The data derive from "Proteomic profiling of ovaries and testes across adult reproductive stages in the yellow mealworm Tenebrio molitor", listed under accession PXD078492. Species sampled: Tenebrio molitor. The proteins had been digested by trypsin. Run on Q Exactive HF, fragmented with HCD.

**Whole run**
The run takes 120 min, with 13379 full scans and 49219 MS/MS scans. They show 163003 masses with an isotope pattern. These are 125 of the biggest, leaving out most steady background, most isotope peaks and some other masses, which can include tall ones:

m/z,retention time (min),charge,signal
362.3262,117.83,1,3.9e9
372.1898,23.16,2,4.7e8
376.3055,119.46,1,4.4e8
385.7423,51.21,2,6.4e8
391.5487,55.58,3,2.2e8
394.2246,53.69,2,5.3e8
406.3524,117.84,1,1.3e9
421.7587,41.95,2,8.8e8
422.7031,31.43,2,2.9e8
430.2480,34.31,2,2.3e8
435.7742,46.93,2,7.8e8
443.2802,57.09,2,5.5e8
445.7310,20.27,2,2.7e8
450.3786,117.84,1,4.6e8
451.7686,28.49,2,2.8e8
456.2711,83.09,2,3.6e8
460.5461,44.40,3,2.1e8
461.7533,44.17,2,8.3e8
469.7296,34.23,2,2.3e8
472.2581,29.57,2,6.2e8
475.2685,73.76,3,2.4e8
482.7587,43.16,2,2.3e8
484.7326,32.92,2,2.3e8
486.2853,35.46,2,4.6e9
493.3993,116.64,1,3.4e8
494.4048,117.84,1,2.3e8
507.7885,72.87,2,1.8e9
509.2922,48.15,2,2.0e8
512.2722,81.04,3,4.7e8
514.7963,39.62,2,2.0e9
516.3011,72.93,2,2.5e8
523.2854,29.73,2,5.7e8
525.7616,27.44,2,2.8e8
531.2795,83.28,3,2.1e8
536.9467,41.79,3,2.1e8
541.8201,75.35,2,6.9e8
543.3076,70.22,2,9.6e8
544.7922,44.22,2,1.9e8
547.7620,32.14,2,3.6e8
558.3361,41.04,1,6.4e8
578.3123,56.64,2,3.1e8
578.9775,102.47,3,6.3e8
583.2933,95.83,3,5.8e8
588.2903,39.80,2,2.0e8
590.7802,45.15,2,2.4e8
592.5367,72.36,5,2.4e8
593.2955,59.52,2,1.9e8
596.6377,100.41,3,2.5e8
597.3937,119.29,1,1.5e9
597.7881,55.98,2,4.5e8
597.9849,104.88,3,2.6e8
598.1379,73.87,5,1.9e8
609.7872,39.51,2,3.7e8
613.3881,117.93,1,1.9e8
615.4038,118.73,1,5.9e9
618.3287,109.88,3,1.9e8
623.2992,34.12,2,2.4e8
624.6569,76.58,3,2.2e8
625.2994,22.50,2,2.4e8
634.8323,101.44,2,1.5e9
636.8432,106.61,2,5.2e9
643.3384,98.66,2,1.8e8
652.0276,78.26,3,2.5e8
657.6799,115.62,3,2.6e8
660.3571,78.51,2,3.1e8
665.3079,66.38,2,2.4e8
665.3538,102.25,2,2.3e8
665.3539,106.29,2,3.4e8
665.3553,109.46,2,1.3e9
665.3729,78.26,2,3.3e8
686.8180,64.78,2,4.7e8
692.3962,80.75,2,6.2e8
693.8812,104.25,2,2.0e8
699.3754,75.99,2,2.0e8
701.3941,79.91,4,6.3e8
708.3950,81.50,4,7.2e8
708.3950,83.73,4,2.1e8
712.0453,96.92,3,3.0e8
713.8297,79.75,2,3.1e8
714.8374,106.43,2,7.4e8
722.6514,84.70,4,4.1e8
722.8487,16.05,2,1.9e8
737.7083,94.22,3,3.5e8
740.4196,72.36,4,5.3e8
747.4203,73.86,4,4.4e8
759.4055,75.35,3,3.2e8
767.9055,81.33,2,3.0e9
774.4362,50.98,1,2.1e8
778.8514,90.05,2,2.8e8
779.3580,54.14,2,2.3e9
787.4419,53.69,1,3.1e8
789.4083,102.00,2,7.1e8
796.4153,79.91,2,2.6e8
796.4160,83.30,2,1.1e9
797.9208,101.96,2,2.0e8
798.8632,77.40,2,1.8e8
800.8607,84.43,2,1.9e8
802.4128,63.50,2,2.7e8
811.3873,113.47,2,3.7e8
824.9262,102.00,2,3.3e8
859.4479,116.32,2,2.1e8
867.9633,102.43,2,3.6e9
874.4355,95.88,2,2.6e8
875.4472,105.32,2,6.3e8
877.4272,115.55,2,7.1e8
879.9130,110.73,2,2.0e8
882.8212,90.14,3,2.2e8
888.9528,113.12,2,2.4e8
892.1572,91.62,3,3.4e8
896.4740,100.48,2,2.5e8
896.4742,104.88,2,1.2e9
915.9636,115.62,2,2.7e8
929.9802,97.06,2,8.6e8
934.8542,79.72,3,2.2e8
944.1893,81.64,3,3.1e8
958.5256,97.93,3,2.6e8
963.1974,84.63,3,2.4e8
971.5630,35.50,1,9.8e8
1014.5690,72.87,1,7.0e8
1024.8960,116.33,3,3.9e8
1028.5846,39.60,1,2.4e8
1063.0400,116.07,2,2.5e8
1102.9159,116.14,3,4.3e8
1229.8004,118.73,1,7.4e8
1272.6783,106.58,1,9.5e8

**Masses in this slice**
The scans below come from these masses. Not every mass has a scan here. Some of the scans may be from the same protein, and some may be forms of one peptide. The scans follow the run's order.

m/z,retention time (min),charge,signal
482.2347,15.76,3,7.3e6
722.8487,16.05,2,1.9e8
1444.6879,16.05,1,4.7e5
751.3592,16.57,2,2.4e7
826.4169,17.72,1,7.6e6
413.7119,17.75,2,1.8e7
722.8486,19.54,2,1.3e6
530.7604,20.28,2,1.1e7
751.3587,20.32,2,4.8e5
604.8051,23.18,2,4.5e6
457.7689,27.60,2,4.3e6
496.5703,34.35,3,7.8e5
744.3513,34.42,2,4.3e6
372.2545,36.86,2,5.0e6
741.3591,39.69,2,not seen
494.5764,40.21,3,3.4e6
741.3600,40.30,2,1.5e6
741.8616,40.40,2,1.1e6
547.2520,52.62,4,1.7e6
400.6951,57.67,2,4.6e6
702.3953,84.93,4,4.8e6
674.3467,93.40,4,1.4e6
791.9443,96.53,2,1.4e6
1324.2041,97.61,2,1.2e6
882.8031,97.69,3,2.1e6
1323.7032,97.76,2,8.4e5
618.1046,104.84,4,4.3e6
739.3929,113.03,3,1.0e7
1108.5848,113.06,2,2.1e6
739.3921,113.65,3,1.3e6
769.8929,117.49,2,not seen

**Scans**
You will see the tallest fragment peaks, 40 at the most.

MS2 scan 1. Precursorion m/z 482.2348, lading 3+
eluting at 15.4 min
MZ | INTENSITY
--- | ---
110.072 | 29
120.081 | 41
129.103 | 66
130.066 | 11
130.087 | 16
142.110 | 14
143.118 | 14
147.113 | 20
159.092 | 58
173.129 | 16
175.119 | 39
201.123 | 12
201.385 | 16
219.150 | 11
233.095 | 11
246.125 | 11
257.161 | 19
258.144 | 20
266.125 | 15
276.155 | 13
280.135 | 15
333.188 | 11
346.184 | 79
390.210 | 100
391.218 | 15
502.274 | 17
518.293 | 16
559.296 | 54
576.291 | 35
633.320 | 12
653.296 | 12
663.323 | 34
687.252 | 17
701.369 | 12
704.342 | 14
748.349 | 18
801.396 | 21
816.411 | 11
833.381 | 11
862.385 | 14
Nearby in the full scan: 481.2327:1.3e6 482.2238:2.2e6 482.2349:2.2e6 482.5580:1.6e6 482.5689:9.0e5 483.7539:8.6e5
Matched peaks: y1+ +R (175.12) | y4+ +GGG (346.18) | y6+ +GV (502.27) | y7+ +G (559.30) | y10+ +GGQ (801.40) | int. GLS (258.14)
First choice: GGGLSGSQGGQGGVGGGR (fairly confident)
From: Uncharacterized protein (GEV33_009880, A0A8J6HFY6)

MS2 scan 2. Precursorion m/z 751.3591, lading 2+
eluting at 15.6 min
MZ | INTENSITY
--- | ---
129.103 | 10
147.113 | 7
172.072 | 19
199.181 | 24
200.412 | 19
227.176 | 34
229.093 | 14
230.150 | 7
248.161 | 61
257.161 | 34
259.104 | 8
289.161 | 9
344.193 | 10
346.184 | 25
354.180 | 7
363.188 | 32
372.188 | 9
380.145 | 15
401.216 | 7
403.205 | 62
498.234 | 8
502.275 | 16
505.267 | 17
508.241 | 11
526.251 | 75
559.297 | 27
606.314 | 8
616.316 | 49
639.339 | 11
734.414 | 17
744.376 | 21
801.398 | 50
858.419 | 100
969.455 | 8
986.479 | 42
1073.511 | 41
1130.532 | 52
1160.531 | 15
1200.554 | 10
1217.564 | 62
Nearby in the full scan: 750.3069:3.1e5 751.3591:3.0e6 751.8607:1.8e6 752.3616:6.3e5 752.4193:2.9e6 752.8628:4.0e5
Matched peaks: none made
First choice: not identified

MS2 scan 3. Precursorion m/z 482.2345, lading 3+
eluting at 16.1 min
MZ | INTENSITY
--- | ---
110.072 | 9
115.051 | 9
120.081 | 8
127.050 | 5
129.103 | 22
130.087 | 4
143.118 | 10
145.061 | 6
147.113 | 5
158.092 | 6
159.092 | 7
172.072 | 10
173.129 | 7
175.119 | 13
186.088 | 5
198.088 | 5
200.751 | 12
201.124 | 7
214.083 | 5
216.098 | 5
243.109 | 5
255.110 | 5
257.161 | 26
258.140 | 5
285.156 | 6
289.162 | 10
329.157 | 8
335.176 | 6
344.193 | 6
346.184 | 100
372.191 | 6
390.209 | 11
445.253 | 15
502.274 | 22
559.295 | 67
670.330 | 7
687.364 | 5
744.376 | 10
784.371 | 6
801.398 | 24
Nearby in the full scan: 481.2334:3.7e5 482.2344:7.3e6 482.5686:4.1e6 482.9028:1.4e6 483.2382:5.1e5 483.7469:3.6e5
Same precursor as scan 1. The peaks in common include scan 1's y1+, y4+, y6+, y7+ and y10+.
Matched peaks: y1+ +R (175.12) | y3+ +GG (289.16) | y4+ +G (346.18) | y5+ +V (445.25) | y6+ +G (502.27) | y7+ +G (559.30) | y9+ +GQ (744.38) | y10+ +G (801.40) | b2+ +GG (115.05) | b3+ +G (172.07) | b4+ +L (285.16) | b5+ +S (372.19) | y1-NH3+ (158.09) | y4-NH3+ (329.16) | y8-NH3+ (670.33) | y10-NH3+ (784.37) | a4+ (257.16) | a5+ (344.19) | int. SG-H2O (127.05) | int. SG (145.06) | int. LS-CO (173.13) | int. QG (186.09) | int. SQ-H2O (198.09) | int. LS (201.12) | int. SQ (216.10) | int. QGG (243.11)
First choice: GGGLSGSQGGQGGVGGGR (confident)
From: Uncharacterized protein (GEV33_009880, A0A8J6HFY6)

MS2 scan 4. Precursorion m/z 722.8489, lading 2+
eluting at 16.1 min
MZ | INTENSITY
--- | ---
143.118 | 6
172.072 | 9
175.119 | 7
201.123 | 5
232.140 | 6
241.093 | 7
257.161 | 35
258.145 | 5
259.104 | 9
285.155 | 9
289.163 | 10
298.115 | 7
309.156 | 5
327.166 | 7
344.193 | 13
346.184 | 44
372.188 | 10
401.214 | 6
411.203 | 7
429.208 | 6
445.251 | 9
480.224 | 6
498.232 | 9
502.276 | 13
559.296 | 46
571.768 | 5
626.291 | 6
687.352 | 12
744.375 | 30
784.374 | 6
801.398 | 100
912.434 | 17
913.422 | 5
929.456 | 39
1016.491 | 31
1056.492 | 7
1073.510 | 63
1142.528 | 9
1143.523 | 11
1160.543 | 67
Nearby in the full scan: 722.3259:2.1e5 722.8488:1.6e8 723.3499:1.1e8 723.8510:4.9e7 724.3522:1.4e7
The same neutral mass as scan 1, in a different charge state. Shared peaks include that scan's y1+, y4+, y6+, y7+ and y10+.
Matched peaks: y1+ +R (175.12) | y2+ +G (232.14) | y3+ +G (289.16) | y4+ +G (346.18) | y5+ +V (445.25) | y6+ +G (502.28) | y7+ +G (559.30) | y8+ +Q (687.35) | y9+ +G (744.38) | y10+ +G (801.40) | y11+ +Q (929.46) | y12+ +S (1016.49) | y13+ +G (1073.51) | y14+ +S (1160.54) | b3+ +GGG (172.07) | b4+ +L (285.16) | b5+ +S (372.19) | b6+ +G (429.21) | y10-NH3+ (784.37) | y11-NH3+ (912.43) | y13-NH3+ (1056.49) | y14-H2O+ (1142.53) | y14-NH3+ (1143.52) | y14-H2O++ (571.77) | b6-H2O+ (411.20) | b7-H2O+ (498.23) | b8-H2O+ (626.29) | a4+ (257.16) | a5+ (344.19) | a6+ (401.21) | int. LS (201.12) | int. GLS (258.15)
First choice: GGGLSGSQGGQGGVGGGR (confident)
From: Uncharacterized protein (GEV33_009880, A0A8J6HFY6)

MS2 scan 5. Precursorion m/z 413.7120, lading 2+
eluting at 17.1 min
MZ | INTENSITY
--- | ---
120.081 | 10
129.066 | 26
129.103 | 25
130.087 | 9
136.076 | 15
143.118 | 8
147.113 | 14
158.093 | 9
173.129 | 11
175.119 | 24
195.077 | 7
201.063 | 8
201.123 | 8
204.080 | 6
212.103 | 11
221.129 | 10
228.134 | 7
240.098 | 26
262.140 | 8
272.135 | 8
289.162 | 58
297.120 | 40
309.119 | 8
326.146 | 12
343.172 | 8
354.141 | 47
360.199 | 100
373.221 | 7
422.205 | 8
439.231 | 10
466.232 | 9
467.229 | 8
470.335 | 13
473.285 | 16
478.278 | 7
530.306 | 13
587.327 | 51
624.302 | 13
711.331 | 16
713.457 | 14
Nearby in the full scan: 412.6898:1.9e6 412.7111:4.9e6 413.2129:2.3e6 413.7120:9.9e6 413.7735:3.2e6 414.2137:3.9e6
Matched peaks: y1+ +R (175.12) | y3+ +GG (289.16) | y4+ +A (360.20) | y5+ +L (473.29) | y6+ +G (530.31) | y7+ +G (587.33) | b2+ +(-17.03)-QQ (240.10) | b3+ +G (297.12) | b4+ +G (354.14) | b5+ +L (467.23) | y1-NH3+ (158.09) | y3-NH3+ (272.14) | y4-NH3+ (343.17) | a2+ (212.10) | a4+ (326.15) | a5+ (439.23) | int. AG (129.07) | int. GGL (228.13)
First choice: (-17.03)-QQGGLAGGR (confident)
From: Uncharacterized protein (GEV33_009880, A0A8J6HFY6)

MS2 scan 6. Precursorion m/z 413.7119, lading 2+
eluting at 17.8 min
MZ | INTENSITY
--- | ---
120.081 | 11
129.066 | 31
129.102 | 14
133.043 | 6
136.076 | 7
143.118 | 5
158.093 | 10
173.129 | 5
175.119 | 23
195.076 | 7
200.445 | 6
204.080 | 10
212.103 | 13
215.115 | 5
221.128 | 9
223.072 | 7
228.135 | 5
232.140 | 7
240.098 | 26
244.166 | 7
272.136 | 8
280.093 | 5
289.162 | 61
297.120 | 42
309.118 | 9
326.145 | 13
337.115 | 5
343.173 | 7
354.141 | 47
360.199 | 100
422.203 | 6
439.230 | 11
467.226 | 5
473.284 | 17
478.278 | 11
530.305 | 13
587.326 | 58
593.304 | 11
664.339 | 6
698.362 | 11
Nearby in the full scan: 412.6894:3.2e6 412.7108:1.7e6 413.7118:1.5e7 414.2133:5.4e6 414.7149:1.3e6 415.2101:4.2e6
The same precursor as scan 5. Recurring here: scan 5's b4+, b5+, y1+, y3+, y4+, y5+, y6+ and y7+.
Matched peaks: y1+ +R (175.12) | y2+ +G (232.14) | y3+ +G (289.16) | y4+ +A (360.20) | y5+ +L (473.28) | y6+ +G (530.31) | y7+ +G (587.33) | b2+ +(-17.03)-QQ (240.10) | b3+ +G (297.12) | b4+ +G (354.14) | b5+ +L (467.23) | y1-NH3+ (158.09) | y2-NH3+ (215.12) | y3-NH3+ (272.14) | y4-NH3+ (343.17) | y8-NH3+ (698.36) | b2-NH3+ (223.07) | b3-NH3+ (280.09) | b4-NH3+ (337.12) | a2+ (212.10) | a4+ (326.15) | a5+ (439.23) | int. AG (129.07) | int. GGL (228.14)
First choice: (-17.03)-QQGGLAGGR (confident)
From: Uncharacterized protein (GEV33_009880, A0A8J6HFY6)

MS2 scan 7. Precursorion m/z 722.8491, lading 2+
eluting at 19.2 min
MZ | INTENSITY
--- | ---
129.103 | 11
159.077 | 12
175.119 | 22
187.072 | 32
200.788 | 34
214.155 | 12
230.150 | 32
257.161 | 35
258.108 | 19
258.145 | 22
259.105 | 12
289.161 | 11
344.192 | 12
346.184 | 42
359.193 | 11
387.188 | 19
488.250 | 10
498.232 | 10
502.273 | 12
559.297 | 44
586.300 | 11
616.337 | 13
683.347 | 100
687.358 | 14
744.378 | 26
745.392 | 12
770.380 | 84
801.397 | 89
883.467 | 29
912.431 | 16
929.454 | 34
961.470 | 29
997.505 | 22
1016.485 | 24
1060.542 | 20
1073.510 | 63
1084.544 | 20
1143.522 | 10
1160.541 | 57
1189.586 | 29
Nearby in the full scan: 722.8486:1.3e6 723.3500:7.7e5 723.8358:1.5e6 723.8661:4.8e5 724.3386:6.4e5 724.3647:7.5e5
Same precursor as scan 4, but 3 min later. Recurring here: scan 4's y7+, y8+, y9+, y10+, y11+, y12+, y13+ and y14+.
Matched peaks: y1+ +R (175.12) | y3+ +GG (289.16) | y4+ +G (346.18) | y6+ +GV (502.27) | y7+ +G (559.30) | y8+ +Q (687.36) | y9+ +G (744.38) | y10+ +G (801.40) | y11+ +Q (929.45) | y12+ +S (1016.49) | y13+ +G (1073.51) | y14+ +S (1160.54) | y11-NH3+ (912.43) | y14-NH3+ (1143.52) | b7-H2O+ (498.23) | int. GLS (258.15)
First choice: GGGLSGSQGGQGGVGGGR (confident)
From: Uncharacterized protein (GEV33_009880, A0A8J6HFY6)

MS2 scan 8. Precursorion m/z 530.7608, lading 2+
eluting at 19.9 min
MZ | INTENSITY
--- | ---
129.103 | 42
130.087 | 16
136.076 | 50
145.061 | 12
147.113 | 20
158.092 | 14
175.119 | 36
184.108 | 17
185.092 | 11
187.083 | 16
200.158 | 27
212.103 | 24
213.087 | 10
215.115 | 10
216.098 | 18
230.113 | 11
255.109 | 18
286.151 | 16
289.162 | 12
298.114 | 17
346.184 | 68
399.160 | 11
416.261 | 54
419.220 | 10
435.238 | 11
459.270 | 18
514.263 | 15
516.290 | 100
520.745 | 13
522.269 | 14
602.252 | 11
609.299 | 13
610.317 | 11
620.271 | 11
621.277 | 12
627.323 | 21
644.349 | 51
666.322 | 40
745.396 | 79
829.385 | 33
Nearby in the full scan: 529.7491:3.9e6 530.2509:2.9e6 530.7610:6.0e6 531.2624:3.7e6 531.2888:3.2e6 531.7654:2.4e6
Matched peaks: y1+ +R (175.12) | y3+ +GG (289.16) | y4+ +G (346.18) | y5+ +L (459.27) | y6+ +G (516.29) | y7+ +Q (644.35) | y8+ +T (745.40) | b6+ (602.25) | b9+ +LGG (829.39) | y1-NH3+ (158.09) | y2-NH3+ (215.12) | y7-NH3+ (627.32) | b3-H2O+ (298.11) | b4-H2O+ (399.16) | int. QT-H2O (212.10) | int. SQ (216.10) | int. QT (230.11)
First choice: (+43.01)-GSQTQGLGGGR (leaning)
From: Uncharacterized protein (GEV33_009880, A0A8J6HFY6), if the peptide is right

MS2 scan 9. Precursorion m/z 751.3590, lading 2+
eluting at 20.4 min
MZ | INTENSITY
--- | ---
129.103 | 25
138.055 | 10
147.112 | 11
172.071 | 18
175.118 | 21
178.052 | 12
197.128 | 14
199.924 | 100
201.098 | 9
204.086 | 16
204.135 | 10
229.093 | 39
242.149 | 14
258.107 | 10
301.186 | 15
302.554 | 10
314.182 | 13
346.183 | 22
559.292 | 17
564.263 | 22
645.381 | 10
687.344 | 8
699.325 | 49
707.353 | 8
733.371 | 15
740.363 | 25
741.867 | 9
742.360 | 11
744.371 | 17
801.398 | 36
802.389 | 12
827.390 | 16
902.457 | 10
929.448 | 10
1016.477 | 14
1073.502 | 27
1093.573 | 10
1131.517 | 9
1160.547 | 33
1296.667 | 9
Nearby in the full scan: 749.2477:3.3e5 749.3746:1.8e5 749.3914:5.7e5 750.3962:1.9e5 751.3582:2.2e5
Compared with scan 7, this peptide measures about 57.02 Da heavier. The peaks in common include scan 7's y7+, y8+, y9+, y10+, y11+, y12+, y13+ and y14+.
Matched peaks: y1+ +R (175.12) | y4+ +GGG (346.18) | y7+ +GGV (559.29) | y8+ +Q (687.34) | y9+ +G (744.37) | y10+ +G (801.40) | y11+ +Q (929.45) | y12+ +S (1016.48) | y13+ +G (1073.50) | y14+ +S (1160.55) | b2+ +(+57.02)-GG (172.07) | b3+ +G (229.09) | a3+ (201.10) | p-H2O++ (742.36)
First choice: (+57.02)-GGGLSGSQGGQGGVGGGR (leaning)
From: Uncharacterized protein (GEV33_009880, A0A8J6HFY6), if the peptide is right

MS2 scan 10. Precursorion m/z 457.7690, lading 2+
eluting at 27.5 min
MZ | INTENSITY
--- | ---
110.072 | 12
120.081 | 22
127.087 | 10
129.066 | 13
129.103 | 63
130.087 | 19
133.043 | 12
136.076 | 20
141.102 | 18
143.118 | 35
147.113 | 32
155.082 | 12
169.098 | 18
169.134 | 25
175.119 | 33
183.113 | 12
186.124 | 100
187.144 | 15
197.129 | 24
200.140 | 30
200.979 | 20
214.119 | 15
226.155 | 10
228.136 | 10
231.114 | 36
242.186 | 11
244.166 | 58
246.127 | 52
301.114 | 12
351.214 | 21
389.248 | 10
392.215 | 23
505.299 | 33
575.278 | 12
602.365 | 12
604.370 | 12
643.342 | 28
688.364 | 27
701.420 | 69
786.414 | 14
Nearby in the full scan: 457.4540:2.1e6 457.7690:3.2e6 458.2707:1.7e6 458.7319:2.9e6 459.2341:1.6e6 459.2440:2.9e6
Matched peaks: y1+ +K (147.11) | y2+ +P (244.17) | b2+ +KL (242.19) | y1-H2O+ (129.10) | y1-NH3+ (130.09) | y2-H2O+ (226.16)
First choice: KLQDSVPK (tentative)
From: Zinc finger CCCH domain-containing protein 14 (GEV33_002660, A0A8J6LP74), if the peptide is right

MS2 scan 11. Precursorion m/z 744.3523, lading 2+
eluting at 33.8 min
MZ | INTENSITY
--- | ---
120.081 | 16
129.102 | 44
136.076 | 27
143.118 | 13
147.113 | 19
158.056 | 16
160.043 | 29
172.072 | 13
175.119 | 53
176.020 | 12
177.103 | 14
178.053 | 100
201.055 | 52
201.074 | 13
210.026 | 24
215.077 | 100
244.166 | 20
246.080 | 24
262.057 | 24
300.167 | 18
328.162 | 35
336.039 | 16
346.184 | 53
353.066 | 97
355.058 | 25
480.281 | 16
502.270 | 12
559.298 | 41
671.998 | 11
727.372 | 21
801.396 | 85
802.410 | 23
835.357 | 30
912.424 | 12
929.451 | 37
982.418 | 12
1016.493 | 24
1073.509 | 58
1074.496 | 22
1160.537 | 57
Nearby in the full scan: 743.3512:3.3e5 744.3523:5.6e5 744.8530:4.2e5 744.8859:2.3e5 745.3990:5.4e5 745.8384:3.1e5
Against scan 7, this peptide measures about 43.01 Da heavier. Shared peaks include that scan's y4+, y6+, y7+, y10+, y11+, y12+, y13+ and y14+.
Matched peaks: y1+ +R (175.12) | y4+ +GGG (346.18) | y6+ +GV (502.27) | y7+ +G (559.30) | y10+ +GGQ (801.40) | y11+ +Q (929.45) | y12+ +S (1016.49) | y13+ +G (1073.51) | y14+ +S (1160.54) | b2+ +(+43.01)-GG (158.06) | b3+ +G (215.08) | b4+ +L (328.16) | y11-NH3+ (912.42) | a4+ (300.17) | int. GGG (172.07)
First choice: (+43.01)-GGGLSGSQGGQGGVGGGR (fairly confident)
From: Uncharacterized protein (GEV33_009880, A0A8J6HFY6)

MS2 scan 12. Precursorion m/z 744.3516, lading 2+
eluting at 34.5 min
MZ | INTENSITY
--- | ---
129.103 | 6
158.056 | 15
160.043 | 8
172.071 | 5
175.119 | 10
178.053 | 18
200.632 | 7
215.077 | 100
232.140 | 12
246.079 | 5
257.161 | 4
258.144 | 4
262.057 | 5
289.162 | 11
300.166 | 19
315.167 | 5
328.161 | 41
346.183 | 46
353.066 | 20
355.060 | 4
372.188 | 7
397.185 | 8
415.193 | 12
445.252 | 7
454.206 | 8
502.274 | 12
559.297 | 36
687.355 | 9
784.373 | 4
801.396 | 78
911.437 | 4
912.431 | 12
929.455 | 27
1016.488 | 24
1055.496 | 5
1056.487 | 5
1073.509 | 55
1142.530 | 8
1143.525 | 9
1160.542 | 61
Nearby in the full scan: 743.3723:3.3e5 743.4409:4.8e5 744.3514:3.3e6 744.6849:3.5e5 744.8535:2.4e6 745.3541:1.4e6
Same precursor as scan 11. Recurring here: that scan's y4+, y6+, y7+, y10+, y11+, y12+, y13+ and y14+.
Matched peaks: y1+ +R (175.12) | y2+ +G (232.14) | y3+ +G (289.16) | y4+ +G (346.18) | y5+ +V (445.25) | y6+ +G (502.27) | y7+ +G (559.30) | y8+ +Q (687.36) | y10+ +GG (801.40) | y11+ +Q (929.46) | y12+ +S (1016.49) | y13+ +G (1073.51) | y14+ +S (1160.54) | b2+ +(+43.01)-GG (158.06) | b3+ +G (215.08) | b4+ +L (328.16) | b5+ +S (415.19) | y10-NH3+ (784.37) | y11-NH3+ (912.43) | y13-H2O+ (1055.50) | y13-NH3+ (1056.49) | y14-NH3+ (1143.53) | b5-H2O+ (397.19) | b6-H2O+ (454.21) | a4+ (300.17) | int. GGG (172.07) | int. GLS (258.14) | int. GGLS (315.17)
First choice: (+43.01)-GGGLSGSQGGQGGVGGGR (fairly confident)
From: Uncharacterized protein (GEV33_009880, A0A8J6HFY6)

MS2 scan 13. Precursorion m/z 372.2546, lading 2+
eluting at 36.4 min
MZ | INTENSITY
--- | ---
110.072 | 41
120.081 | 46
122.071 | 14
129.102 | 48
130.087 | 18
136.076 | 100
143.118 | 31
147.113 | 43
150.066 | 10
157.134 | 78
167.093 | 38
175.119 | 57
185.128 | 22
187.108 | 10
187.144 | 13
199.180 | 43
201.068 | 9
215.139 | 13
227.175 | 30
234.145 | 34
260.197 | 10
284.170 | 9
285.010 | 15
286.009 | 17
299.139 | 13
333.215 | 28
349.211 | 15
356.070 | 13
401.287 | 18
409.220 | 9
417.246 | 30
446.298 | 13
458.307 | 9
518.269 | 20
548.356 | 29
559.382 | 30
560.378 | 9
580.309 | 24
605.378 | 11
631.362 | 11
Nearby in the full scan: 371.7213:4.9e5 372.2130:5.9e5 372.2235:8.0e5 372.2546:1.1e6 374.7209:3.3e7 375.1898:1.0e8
Matched peaks: y1+ +K (147.11) | y2+ +S (234.15) | y3+ +V (333.22) | y4+ +I (446.30) | y5+ +L (559.38) | b2+ +AI (185.13) | y1-H2O+ (129.10) | y1-NH3+ (130.09) | y4-NH3++ (215.14) | a2+ (157.13)
First choice: AILIVSK (confident)
From: UBX domain-containing protein 1 (GEV33_000574, A0A8J6LKS1)

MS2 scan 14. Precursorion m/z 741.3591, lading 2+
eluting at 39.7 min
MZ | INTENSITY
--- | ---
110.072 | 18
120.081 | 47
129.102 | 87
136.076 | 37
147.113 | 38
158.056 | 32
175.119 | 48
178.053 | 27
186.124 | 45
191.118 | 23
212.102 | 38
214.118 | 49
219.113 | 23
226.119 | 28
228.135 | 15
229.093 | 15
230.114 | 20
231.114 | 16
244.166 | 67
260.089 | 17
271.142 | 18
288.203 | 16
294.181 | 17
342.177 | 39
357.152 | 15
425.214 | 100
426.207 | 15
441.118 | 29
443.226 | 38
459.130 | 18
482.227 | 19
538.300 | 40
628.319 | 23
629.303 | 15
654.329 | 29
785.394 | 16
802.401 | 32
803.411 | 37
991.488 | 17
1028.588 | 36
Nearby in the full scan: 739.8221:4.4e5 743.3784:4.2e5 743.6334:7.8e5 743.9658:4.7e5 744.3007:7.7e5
Matched peaks: y1+ +R (175.12) | y5+ (628.32) | y8+ +SYL (991.49) | b2+ +AF (219.11) | a2+ (191.12) | H immonium (110.07) | F immonium (120.08) | Y immonium (136.08)
First choice: AFANSSYLSQHTR (fairly confident)
From: C2H2-type domain-containing protein (GEV33_012963, A0A8J6H150)

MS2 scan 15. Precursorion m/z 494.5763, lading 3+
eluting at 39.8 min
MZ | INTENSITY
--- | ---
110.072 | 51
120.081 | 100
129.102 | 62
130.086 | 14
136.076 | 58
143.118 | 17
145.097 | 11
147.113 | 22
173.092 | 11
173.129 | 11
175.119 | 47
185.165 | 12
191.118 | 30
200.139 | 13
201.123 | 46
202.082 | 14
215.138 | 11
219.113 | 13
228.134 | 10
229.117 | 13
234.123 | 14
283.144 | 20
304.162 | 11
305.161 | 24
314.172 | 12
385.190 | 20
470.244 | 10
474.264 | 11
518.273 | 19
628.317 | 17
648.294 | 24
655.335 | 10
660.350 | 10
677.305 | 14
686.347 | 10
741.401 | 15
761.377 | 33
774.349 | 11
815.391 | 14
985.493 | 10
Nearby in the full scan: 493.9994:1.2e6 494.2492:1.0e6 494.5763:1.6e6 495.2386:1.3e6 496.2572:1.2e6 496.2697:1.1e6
The same neutral mass as scan 14, at another charge and at about the same time. Shared peaks include scan 14's b2+, y1+ and y5+.
Matched peaks: y1+ +R (175.12) | y5+ (628.32) | y6+ +L (741.40) | b2+ +AF (219.11) | a2+ (191.12) | H immonium (110.07) | F immonium (120.08) | Y immonium (136.08)
First choice: AFANSSYLSQHTR (fairly confident)
From: C2H2-type domain-containing protein (GEV33_012963, A0A8J6H150)

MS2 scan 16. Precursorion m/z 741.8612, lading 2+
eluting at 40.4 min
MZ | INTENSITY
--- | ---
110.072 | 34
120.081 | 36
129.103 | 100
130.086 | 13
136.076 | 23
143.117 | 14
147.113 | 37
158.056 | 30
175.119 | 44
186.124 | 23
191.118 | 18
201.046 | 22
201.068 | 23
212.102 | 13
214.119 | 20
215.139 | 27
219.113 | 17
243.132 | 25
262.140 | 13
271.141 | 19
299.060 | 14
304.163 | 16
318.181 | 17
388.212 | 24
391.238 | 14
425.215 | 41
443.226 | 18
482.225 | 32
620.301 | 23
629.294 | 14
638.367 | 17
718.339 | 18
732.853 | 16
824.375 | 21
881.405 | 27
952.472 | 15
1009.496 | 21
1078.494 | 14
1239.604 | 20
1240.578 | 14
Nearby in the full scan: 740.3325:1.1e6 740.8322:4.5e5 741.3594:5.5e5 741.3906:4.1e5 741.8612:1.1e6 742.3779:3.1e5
Matched peaks: none made
First choice: unidentified

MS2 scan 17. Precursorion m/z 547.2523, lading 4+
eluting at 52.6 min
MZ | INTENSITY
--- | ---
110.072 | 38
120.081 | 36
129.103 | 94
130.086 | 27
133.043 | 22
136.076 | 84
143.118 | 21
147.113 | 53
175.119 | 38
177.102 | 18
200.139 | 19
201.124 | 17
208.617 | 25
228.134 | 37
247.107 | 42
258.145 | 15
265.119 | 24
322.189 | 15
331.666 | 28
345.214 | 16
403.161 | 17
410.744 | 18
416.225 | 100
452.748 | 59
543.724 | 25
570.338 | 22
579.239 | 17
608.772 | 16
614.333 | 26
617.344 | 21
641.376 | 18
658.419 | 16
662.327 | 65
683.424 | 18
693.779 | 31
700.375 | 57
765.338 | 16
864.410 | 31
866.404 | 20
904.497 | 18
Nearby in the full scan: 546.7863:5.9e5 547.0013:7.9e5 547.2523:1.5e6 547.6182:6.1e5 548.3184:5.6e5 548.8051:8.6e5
Matched peaks: y1+ +R (175.12) | y4+ +PGS (416.23) | y4++ (208.62) | y8+ (700.38) | b10++ (543.72) | b11++ +A (579.24) | b14++ +GDG (693.78) | int. GGL (228.13) | H immonium (110.07) | F immonium (120.08) | Y immonium (136.08)
First choice: GSDHFHGAYNAGDGVGGGLPGSR as its M+1 isotope (fairly confident)
From: Uncharacterized protein (GEV33_009880, A0A8J6HFY6)

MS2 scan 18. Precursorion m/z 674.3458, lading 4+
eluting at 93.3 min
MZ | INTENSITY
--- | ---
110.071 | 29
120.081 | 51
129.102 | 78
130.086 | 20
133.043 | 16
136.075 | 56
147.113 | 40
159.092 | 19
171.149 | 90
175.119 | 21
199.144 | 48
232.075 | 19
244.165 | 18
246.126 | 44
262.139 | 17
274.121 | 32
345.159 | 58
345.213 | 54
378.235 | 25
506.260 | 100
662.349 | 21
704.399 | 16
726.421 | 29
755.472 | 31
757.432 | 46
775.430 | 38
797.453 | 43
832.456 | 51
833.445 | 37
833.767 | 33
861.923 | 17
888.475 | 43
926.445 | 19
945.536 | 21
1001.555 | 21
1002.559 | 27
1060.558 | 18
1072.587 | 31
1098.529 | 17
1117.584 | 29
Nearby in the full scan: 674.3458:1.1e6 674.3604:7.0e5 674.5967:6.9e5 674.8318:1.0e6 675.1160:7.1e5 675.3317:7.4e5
Matched peaks: none made
First choice: no peptide assigned
Several fragments fit a peptide of similar m/z: AC(+57.02)DGLGLGVPFDK, charge 2, m/z 674.83; its peaks: y1+ (147.11) | b2+ (232.08) | y2+ (262.14) | y4+ (506.26) | y6+ (662.35) | y7+ (775.43) | y8+ (832.46) | y9+ (945.54) | y10+ (1002.56) | y11+ (1117.58)

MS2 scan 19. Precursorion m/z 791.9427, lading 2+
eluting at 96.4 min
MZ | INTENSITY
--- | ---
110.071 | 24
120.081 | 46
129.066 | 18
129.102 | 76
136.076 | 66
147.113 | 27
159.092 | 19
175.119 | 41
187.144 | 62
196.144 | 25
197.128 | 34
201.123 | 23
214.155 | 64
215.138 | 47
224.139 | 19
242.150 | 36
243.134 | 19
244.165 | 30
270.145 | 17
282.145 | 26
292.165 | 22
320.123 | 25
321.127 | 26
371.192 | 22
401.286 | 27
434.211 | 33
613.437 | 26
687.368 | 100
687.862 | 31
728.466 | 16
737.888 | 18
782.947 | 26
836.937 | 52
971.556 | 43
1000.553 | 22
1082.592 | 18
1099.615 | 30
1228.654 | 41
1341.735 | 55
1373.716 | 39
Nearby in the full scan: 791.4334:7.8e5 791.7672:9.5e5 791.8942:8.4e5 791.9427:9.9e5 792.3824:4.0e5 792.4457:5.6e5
Matched peaks: y1+ +R (175.12) | y3+ +II (401.29) | y5+ +LV (613.44) | y6+ +D (728.47) | y8+ +NE (971.56) | y9+ +Q (1099.62) | y10+ +E (1228.65) | y11+ +L (1341.74) | b2+ +QI (242.15) | y9-NH3+ (1082.59) | b2-H2O+ (224.14) | a2+ (214.16) | int. LEQ (371.19)
First choice: QILEQNEDLVIIR (confident)
From: C2H2-type domain-containing protein (GEV33_012963, A0A8J6H150)

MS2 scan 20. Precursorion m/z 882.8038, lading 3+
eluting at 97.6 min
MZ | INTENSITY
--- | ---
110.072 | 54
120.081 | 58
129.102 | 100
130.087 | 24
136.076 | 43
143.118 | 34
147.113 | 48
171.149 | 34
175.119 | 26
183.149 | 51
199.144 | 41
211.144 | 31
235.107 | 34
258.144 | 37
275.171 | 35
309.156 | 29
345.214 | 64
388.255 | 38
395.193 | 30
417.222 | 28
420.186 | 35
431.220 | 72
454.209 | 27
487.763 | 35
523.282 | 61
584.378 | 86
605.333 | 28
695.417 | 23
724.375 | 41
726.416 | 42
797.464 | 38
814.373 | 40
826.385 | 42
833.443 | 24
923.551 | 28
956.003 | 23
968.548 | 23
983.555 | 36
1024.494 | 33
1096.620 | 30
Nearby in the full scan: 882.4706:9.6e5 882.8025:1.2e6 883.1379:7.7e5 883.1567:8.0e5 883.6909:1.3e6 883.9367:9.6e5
Matched peaks: y1+ +K (147.11) | y2+ +Q (275.17) | y3+ +I (388.26) | y5+ +PV (584.38) | y8+ +QQQ (968.55) | y9+ +Q (1096.62) | y23+++ (833.44) | b2+ +FS (235.11) | b4+ +GQ (420.19) | b8+ (814.37) | y1-H2O+ (129.10) | y1-NH3+ (130.09) | y2-NH3+ (258.14) | y6-NH3+ (695.42) | int. PPEA (395.19) | int. PPEAPI (605.33) | F immonium (120.08)
First choice: FSGQPPEAPIVESPIQQQQPVIQK as its M+1 isotope (fairly confident)
From: UBX domain-containing protein 1 (GEV33_000574, A0A8J6LKS1)

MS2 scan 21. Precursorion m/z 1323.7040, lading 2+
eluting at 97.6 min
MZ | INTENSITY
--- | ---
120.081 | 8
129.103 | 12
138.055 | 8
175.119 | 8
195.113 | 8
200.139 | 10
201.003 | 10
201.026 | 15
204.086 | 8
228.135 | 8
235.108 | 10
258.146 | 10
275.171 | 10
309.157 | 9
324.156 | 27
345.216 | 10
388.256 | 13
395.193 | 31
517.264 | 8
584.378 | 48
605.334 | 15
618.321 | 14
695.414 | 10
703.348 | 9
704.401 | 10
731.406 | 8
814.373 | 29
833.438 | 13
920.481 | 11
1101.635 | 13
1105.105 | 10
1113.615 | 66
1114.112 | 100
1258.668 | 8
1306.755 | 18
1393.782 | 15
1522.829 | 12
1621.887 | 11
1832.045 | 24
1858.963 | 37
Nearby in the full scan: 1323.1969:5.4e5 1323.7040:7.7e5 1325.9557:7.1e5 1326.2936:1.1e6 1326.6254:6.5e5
Matched peaks: y2+ +QK (275.17) | y3+ +I (388.26) | y5+ +PV (584.38) | y11+ (1306.76) | y12+ +S (1393.78) | y13+ +E (1522.83) | y14+ +V (1621.89) | y16+ +PI (1832.05) | y20++ (1113.62) | b2+ +FS (235.11) | b8+ (814.37) | y1-H2O+ (129.10) | y2-NH3+ (258.15) | y6-NH3+ (695.41) | y20-NH3++ (1105.11) | int. PP (195.11) | int. PPE (324.16) | int. PPEA (395.19) | int. PPEAPI (605.33) | F immonium (120.08) | y20++ isotope (1114.11)
First choice: FSGQPPEAPIVESPIQQQQPVIQK as its M+1 isotope (fairly confident)
From: UBX domain-containing protein 1 (GEV33_000574, A0A8J6LKS1)

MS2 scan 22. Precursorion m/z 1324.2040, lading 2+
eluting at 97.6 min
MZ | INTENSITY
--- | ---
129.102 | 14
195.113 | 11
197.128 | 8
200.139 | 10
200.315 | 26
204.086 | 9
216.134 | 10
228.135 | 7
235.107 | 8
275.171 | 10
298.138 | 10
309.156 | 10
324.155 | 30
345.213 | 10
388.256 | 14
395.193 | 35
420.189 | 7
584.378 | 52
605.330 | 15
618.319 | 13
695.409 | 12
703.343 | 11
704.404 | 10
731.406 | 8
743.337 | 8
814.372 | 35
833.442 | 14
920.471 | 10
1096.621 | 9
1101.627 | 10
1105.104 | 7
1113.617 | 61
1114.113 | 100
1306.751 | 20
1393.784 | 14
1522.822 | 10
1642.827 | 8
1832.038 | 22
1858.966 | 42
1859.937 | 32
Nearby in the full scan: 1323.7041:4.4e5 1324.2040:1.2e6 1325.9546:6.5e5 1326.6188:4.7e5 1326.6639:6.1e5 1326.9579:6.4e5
Matched peaks: y2+ +QK (275.17) | y3+ +I (388.26) | y5+ +PV (584.38) | y9+ (1096.62) | y11+ +PI (1306.75) | y12+ +S (1393.78) | y13+ +E (1522.82) | y16+ +PIV (1832.04) | y20++ (1113.62) | b2+ +FS (235.11) | b4+ +GQ (420.19) | b7+ +PPE (743.34) | b8+ +A (814.37) | y1-H2O+ (129.10) | y6-NH3+ (695.41) | y20-NH3++ (1105.10) | int. PEA (298.14) | int. PPE (324.16) | int. PPEA (395.19) | int. PPEAPI (605.33) | y20++ isotope (1114.11)
First choice: FSGQPPEAPIVESPIQQQQPVIQK as its M+2 isotope (fairly confident)
From: UBX domain-containing protein 1 (GEV33_000574, A0A8J6LKS1)

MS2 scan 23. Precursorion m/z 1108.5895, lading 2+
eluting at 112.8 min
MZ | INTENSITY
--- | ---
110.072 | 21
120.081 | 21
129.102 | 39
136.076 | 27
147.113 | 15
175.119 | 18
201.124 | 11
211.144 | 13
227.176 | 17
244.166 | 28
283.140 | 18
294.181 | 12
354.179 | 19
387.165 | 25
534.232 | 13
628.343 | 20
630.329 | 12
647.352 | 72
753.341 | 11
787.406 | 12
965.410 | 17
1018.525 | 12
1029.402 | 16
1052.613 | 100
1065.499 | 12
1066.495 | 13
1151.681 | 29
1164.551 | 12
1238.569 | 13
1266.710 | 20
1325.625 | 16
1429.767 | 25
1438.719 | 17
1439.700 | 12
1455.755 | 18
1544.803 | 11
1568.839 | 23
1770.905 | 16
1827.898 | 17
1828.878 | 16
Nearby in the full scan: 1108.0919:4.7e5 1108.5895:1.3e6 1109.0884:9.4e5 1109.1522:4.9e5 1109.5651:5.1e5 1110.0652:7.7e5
Matched peaks: y1+ +R (175.12) | y10+ (1052.61) | y11+ +V (1151.68) | y12+ +D (1266.71) | y13+ +Y (1429.77) | y14+ +D (1544.80) | y16+ +PE (1770.91) | y17+ +G (1827.90) | b7+ (787.41) | b9+ +YD (1065.50) | b10+ +V (1164.55) | F immonium (120.08) | Y immonium (136.08) | b9+ isotope (1066.50)
First choice: KIFGPEDYDVPLETLGLGPR (fairly confident)
From: UBX domain-containing protein 1 (GEV33_000574, A0A8J6LKS1)

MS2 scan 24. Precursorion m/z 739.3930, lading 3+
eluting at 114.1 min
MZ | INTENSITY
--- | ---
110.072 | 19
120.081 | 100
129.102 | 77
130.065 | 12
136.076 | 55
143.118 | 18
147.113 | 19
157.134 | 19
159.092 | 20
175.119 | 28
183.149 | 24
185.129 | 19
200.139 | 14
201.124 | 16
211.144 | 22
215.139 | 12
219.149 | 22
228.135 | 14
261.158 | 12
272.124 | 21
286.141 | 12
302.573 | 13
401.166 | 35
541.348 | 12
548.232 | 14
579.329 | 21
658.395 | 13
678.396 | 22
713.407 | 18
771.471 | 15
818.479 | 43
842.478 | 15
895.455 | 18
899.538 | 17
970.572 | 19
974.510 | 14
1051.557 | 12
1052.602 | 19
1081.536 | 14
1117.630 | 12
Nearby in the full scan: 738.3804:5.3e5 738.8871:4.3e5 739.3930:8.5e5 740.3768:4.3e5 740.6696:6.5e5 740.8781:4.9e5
Matched peaks: y1+ +R (175.12) | y8+ (842.48) | y10+ +PL (1052.60) | int. GLG (228.14) | F immonium (120.08) | Y immonium (136.08)
First choice: KIFGPEDYDVPLETLGLGPR (tentative)
From: UBX domain-containing protein 1 (GEV33_000574, A0A8J6LKS1), if the peptide is right

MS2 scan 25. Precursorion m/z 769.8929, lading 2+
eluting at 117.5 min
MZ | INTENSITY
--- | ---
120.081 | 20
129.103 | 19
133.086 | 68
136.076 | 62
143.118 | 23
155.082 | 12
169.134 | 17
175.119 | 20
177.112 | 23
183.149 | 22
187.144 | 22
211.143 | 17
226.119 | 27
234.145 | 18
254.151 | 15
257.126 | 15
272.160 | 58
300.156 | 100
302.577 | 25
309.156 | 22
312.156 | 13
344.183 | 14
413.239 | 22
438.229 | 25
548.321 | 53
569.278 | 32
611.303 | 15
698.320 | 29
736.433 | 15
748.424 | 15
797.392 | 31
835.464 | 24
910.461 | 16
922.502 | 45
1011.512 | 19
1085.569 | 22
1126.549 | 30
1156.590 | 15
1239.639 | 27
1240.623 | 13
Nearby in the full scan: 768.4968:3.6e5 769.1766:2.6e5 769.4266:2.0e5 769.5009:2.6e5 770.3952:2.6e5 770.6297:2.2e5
Matched peaks: y2+ +SK (234.15) | y4+ +GF (438.23) | y5+ +M (569.28) | y6+ +E (698.32) | y7+ +V (797.39) | y8+ +L (910.46) | y9+ +T (1011.51) | y10+ +D (1126.55) | y11+ +I (1239.64) | b3+ +(+42.01)-SGI (300.16) | b4+ +I (413.24) | y1-H2O+ (129.10) | b6-H2O+ (611.30) | a3+ (272.16) | F immonium (120.08)
First choice: (+42.01)-SGIIDTLVEMGFSK (confident)
From: UBX domain-containing protein 1 (GEV33_000574, A0A8J6LKS1)

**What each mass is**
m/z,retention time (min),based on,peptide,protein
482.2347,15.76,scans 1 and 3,GGGLSGSQGGQGGVGGGR,Uncharacterized protein (A0A8J6HFY6)
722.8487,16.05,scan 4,GGGLSGSQGGQGGVGGGR,Uncharacterized protein (A0A8J6HFY6)
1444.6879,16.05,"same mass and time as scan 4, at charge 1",GGGLSGSQGGQGGVGGGR,Uncharacterized protein (A0A8J6HFY6)
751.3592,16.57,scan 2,unknown,-
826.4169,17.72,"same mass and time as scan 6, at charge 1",(-17.03)-QQGGLAGGR,Uncharacterized protein (A0A8J6HFY6)
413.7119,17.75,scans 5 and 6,(-17.03)-QQGGLAGGR,Uncharacterized protein (A0A8J6HFY6)
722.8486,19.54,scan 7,GGGLSGSQGGQGGVGGGR,Uncharacterized protein (A0A8J6HFY6)
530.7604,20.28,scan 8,(+43.01)-GSQTQGLGGGR (uncertain),"Uncharacterized protein (A0A8J6HFY6), if the peptide is right"
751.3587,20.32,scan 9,(+57.02)-GGGLSGSQGGQGGVGGGR (uncertain),"Uncharacterized protein (A0A8J6HFY6), if the peptide is right"
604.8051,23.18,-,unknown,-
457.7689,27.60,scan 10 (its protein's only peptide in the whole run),KLQDSVPK (only a guess),"Zinc finger CCCH domain-containing protein 14 (A0A8J6LP74), if the peptide is right (rests on one peptide)"
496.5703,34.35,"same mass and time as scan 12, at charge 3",(+43.01)-GGGLSGSQGGQGGVGGGR,Uncharacterized protein (A0A8J6HFY6)
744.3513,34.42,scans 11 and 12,(+43.01)-GGGLSGSQGGQGGVGGGR,Uncharacterized protein (A0A8J6HFY6)
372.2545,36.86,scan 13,AILIVSK,UBX domain-containing protein 1 (A0A8J6LKS1)
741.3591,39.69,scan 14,AFANSSYLSQHTR,C2H2-type domain-containing protein (A0A8J6H150)
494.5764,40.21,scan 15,AFANSSYLSQHTR,C2H2-type domain-containing protein (A0A8J6H150)
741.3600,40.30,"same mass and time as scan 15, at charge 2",AFANSSYLSQHTR,C2H2-type domain-containing protein (A0A8J6H150)
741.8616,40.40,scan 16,unknown,-
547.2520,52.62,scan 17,GSDHFHGAYNAGDGVGGGLPGSR as its M+1 isotope,Uncharacterized protein (A0A8J6HFY6)
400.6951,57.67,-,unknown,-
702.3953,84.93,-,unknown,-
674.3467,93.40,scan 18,unknown,-
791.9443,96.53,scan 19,QILEQNEDLVIIR,C2H2-type domain-containing protein (A0A8J6H150)
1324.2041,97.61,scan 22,FSGQPPEAPIVESPIQQQQPVIQK as its M+2 isotope,UBX domain-containing protein 1 (A0A8J6LKS1)
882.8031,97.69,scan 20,FSGQPPEAPIVESPIQQQQPVIQK as its M+1 isotope,UBX domain-containing protein 1 (A0A8J6LKS1)
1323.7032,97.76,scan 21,FSGQPPEAPIVESPIQQQQPVIQK as its M+1 isotope,UBX domain-containing protein 1 (A0A8J6LKS1)
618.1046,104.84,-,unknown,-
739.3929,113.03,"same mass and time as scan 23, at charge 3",KIFGPEDYDVPLETLGLGPR,UBX domain-containing protein 1 (A0A8J6LKS1)
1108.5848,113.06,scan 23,KIFGPEDYDVPLETLGLGPR,UBX domain-containing protein 1 (A0A8J6LKS1)
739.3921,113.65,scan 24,KIFGPEDYDVPLETLGLGPR (uncertain),"UBX domain-containing protein 1 (A0A8J6LKS1), if the peptide is right"
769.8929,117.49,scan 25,(+42.01)-SGIIDTLVEMGFSK,UBX domain-containing protein 1 (A0A8J6LKS1)

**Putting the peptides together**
- Scans 1, 3, 4, 5, 6, 7, 11, 12 and 17: 3 peptides of Uncharacterized protein (GEV33_009880, A0A8J6HFY6). These scans cover residues 131-153, 194-211 and 222-230 of its 276 residues. Scans 8 and 9 may belong here too.
- Scans 13, 20, 21, 22, 23 and 25: 4 peptides of UBX domain-containing protein 1 (GEV33_000574, A0A8J6LKS1). These scans cover residues 2-15, 213-236 and 293-319 of its 320 residues. Scan 24 may belong here too.
- Scans 14, 15 and 19: 2 peptides of C2H2-type domain-containing protein (GEV33_012963, A0A8J6H150). These scans cover residues 1516-1528 and 1694-1706 of its 1821 residues.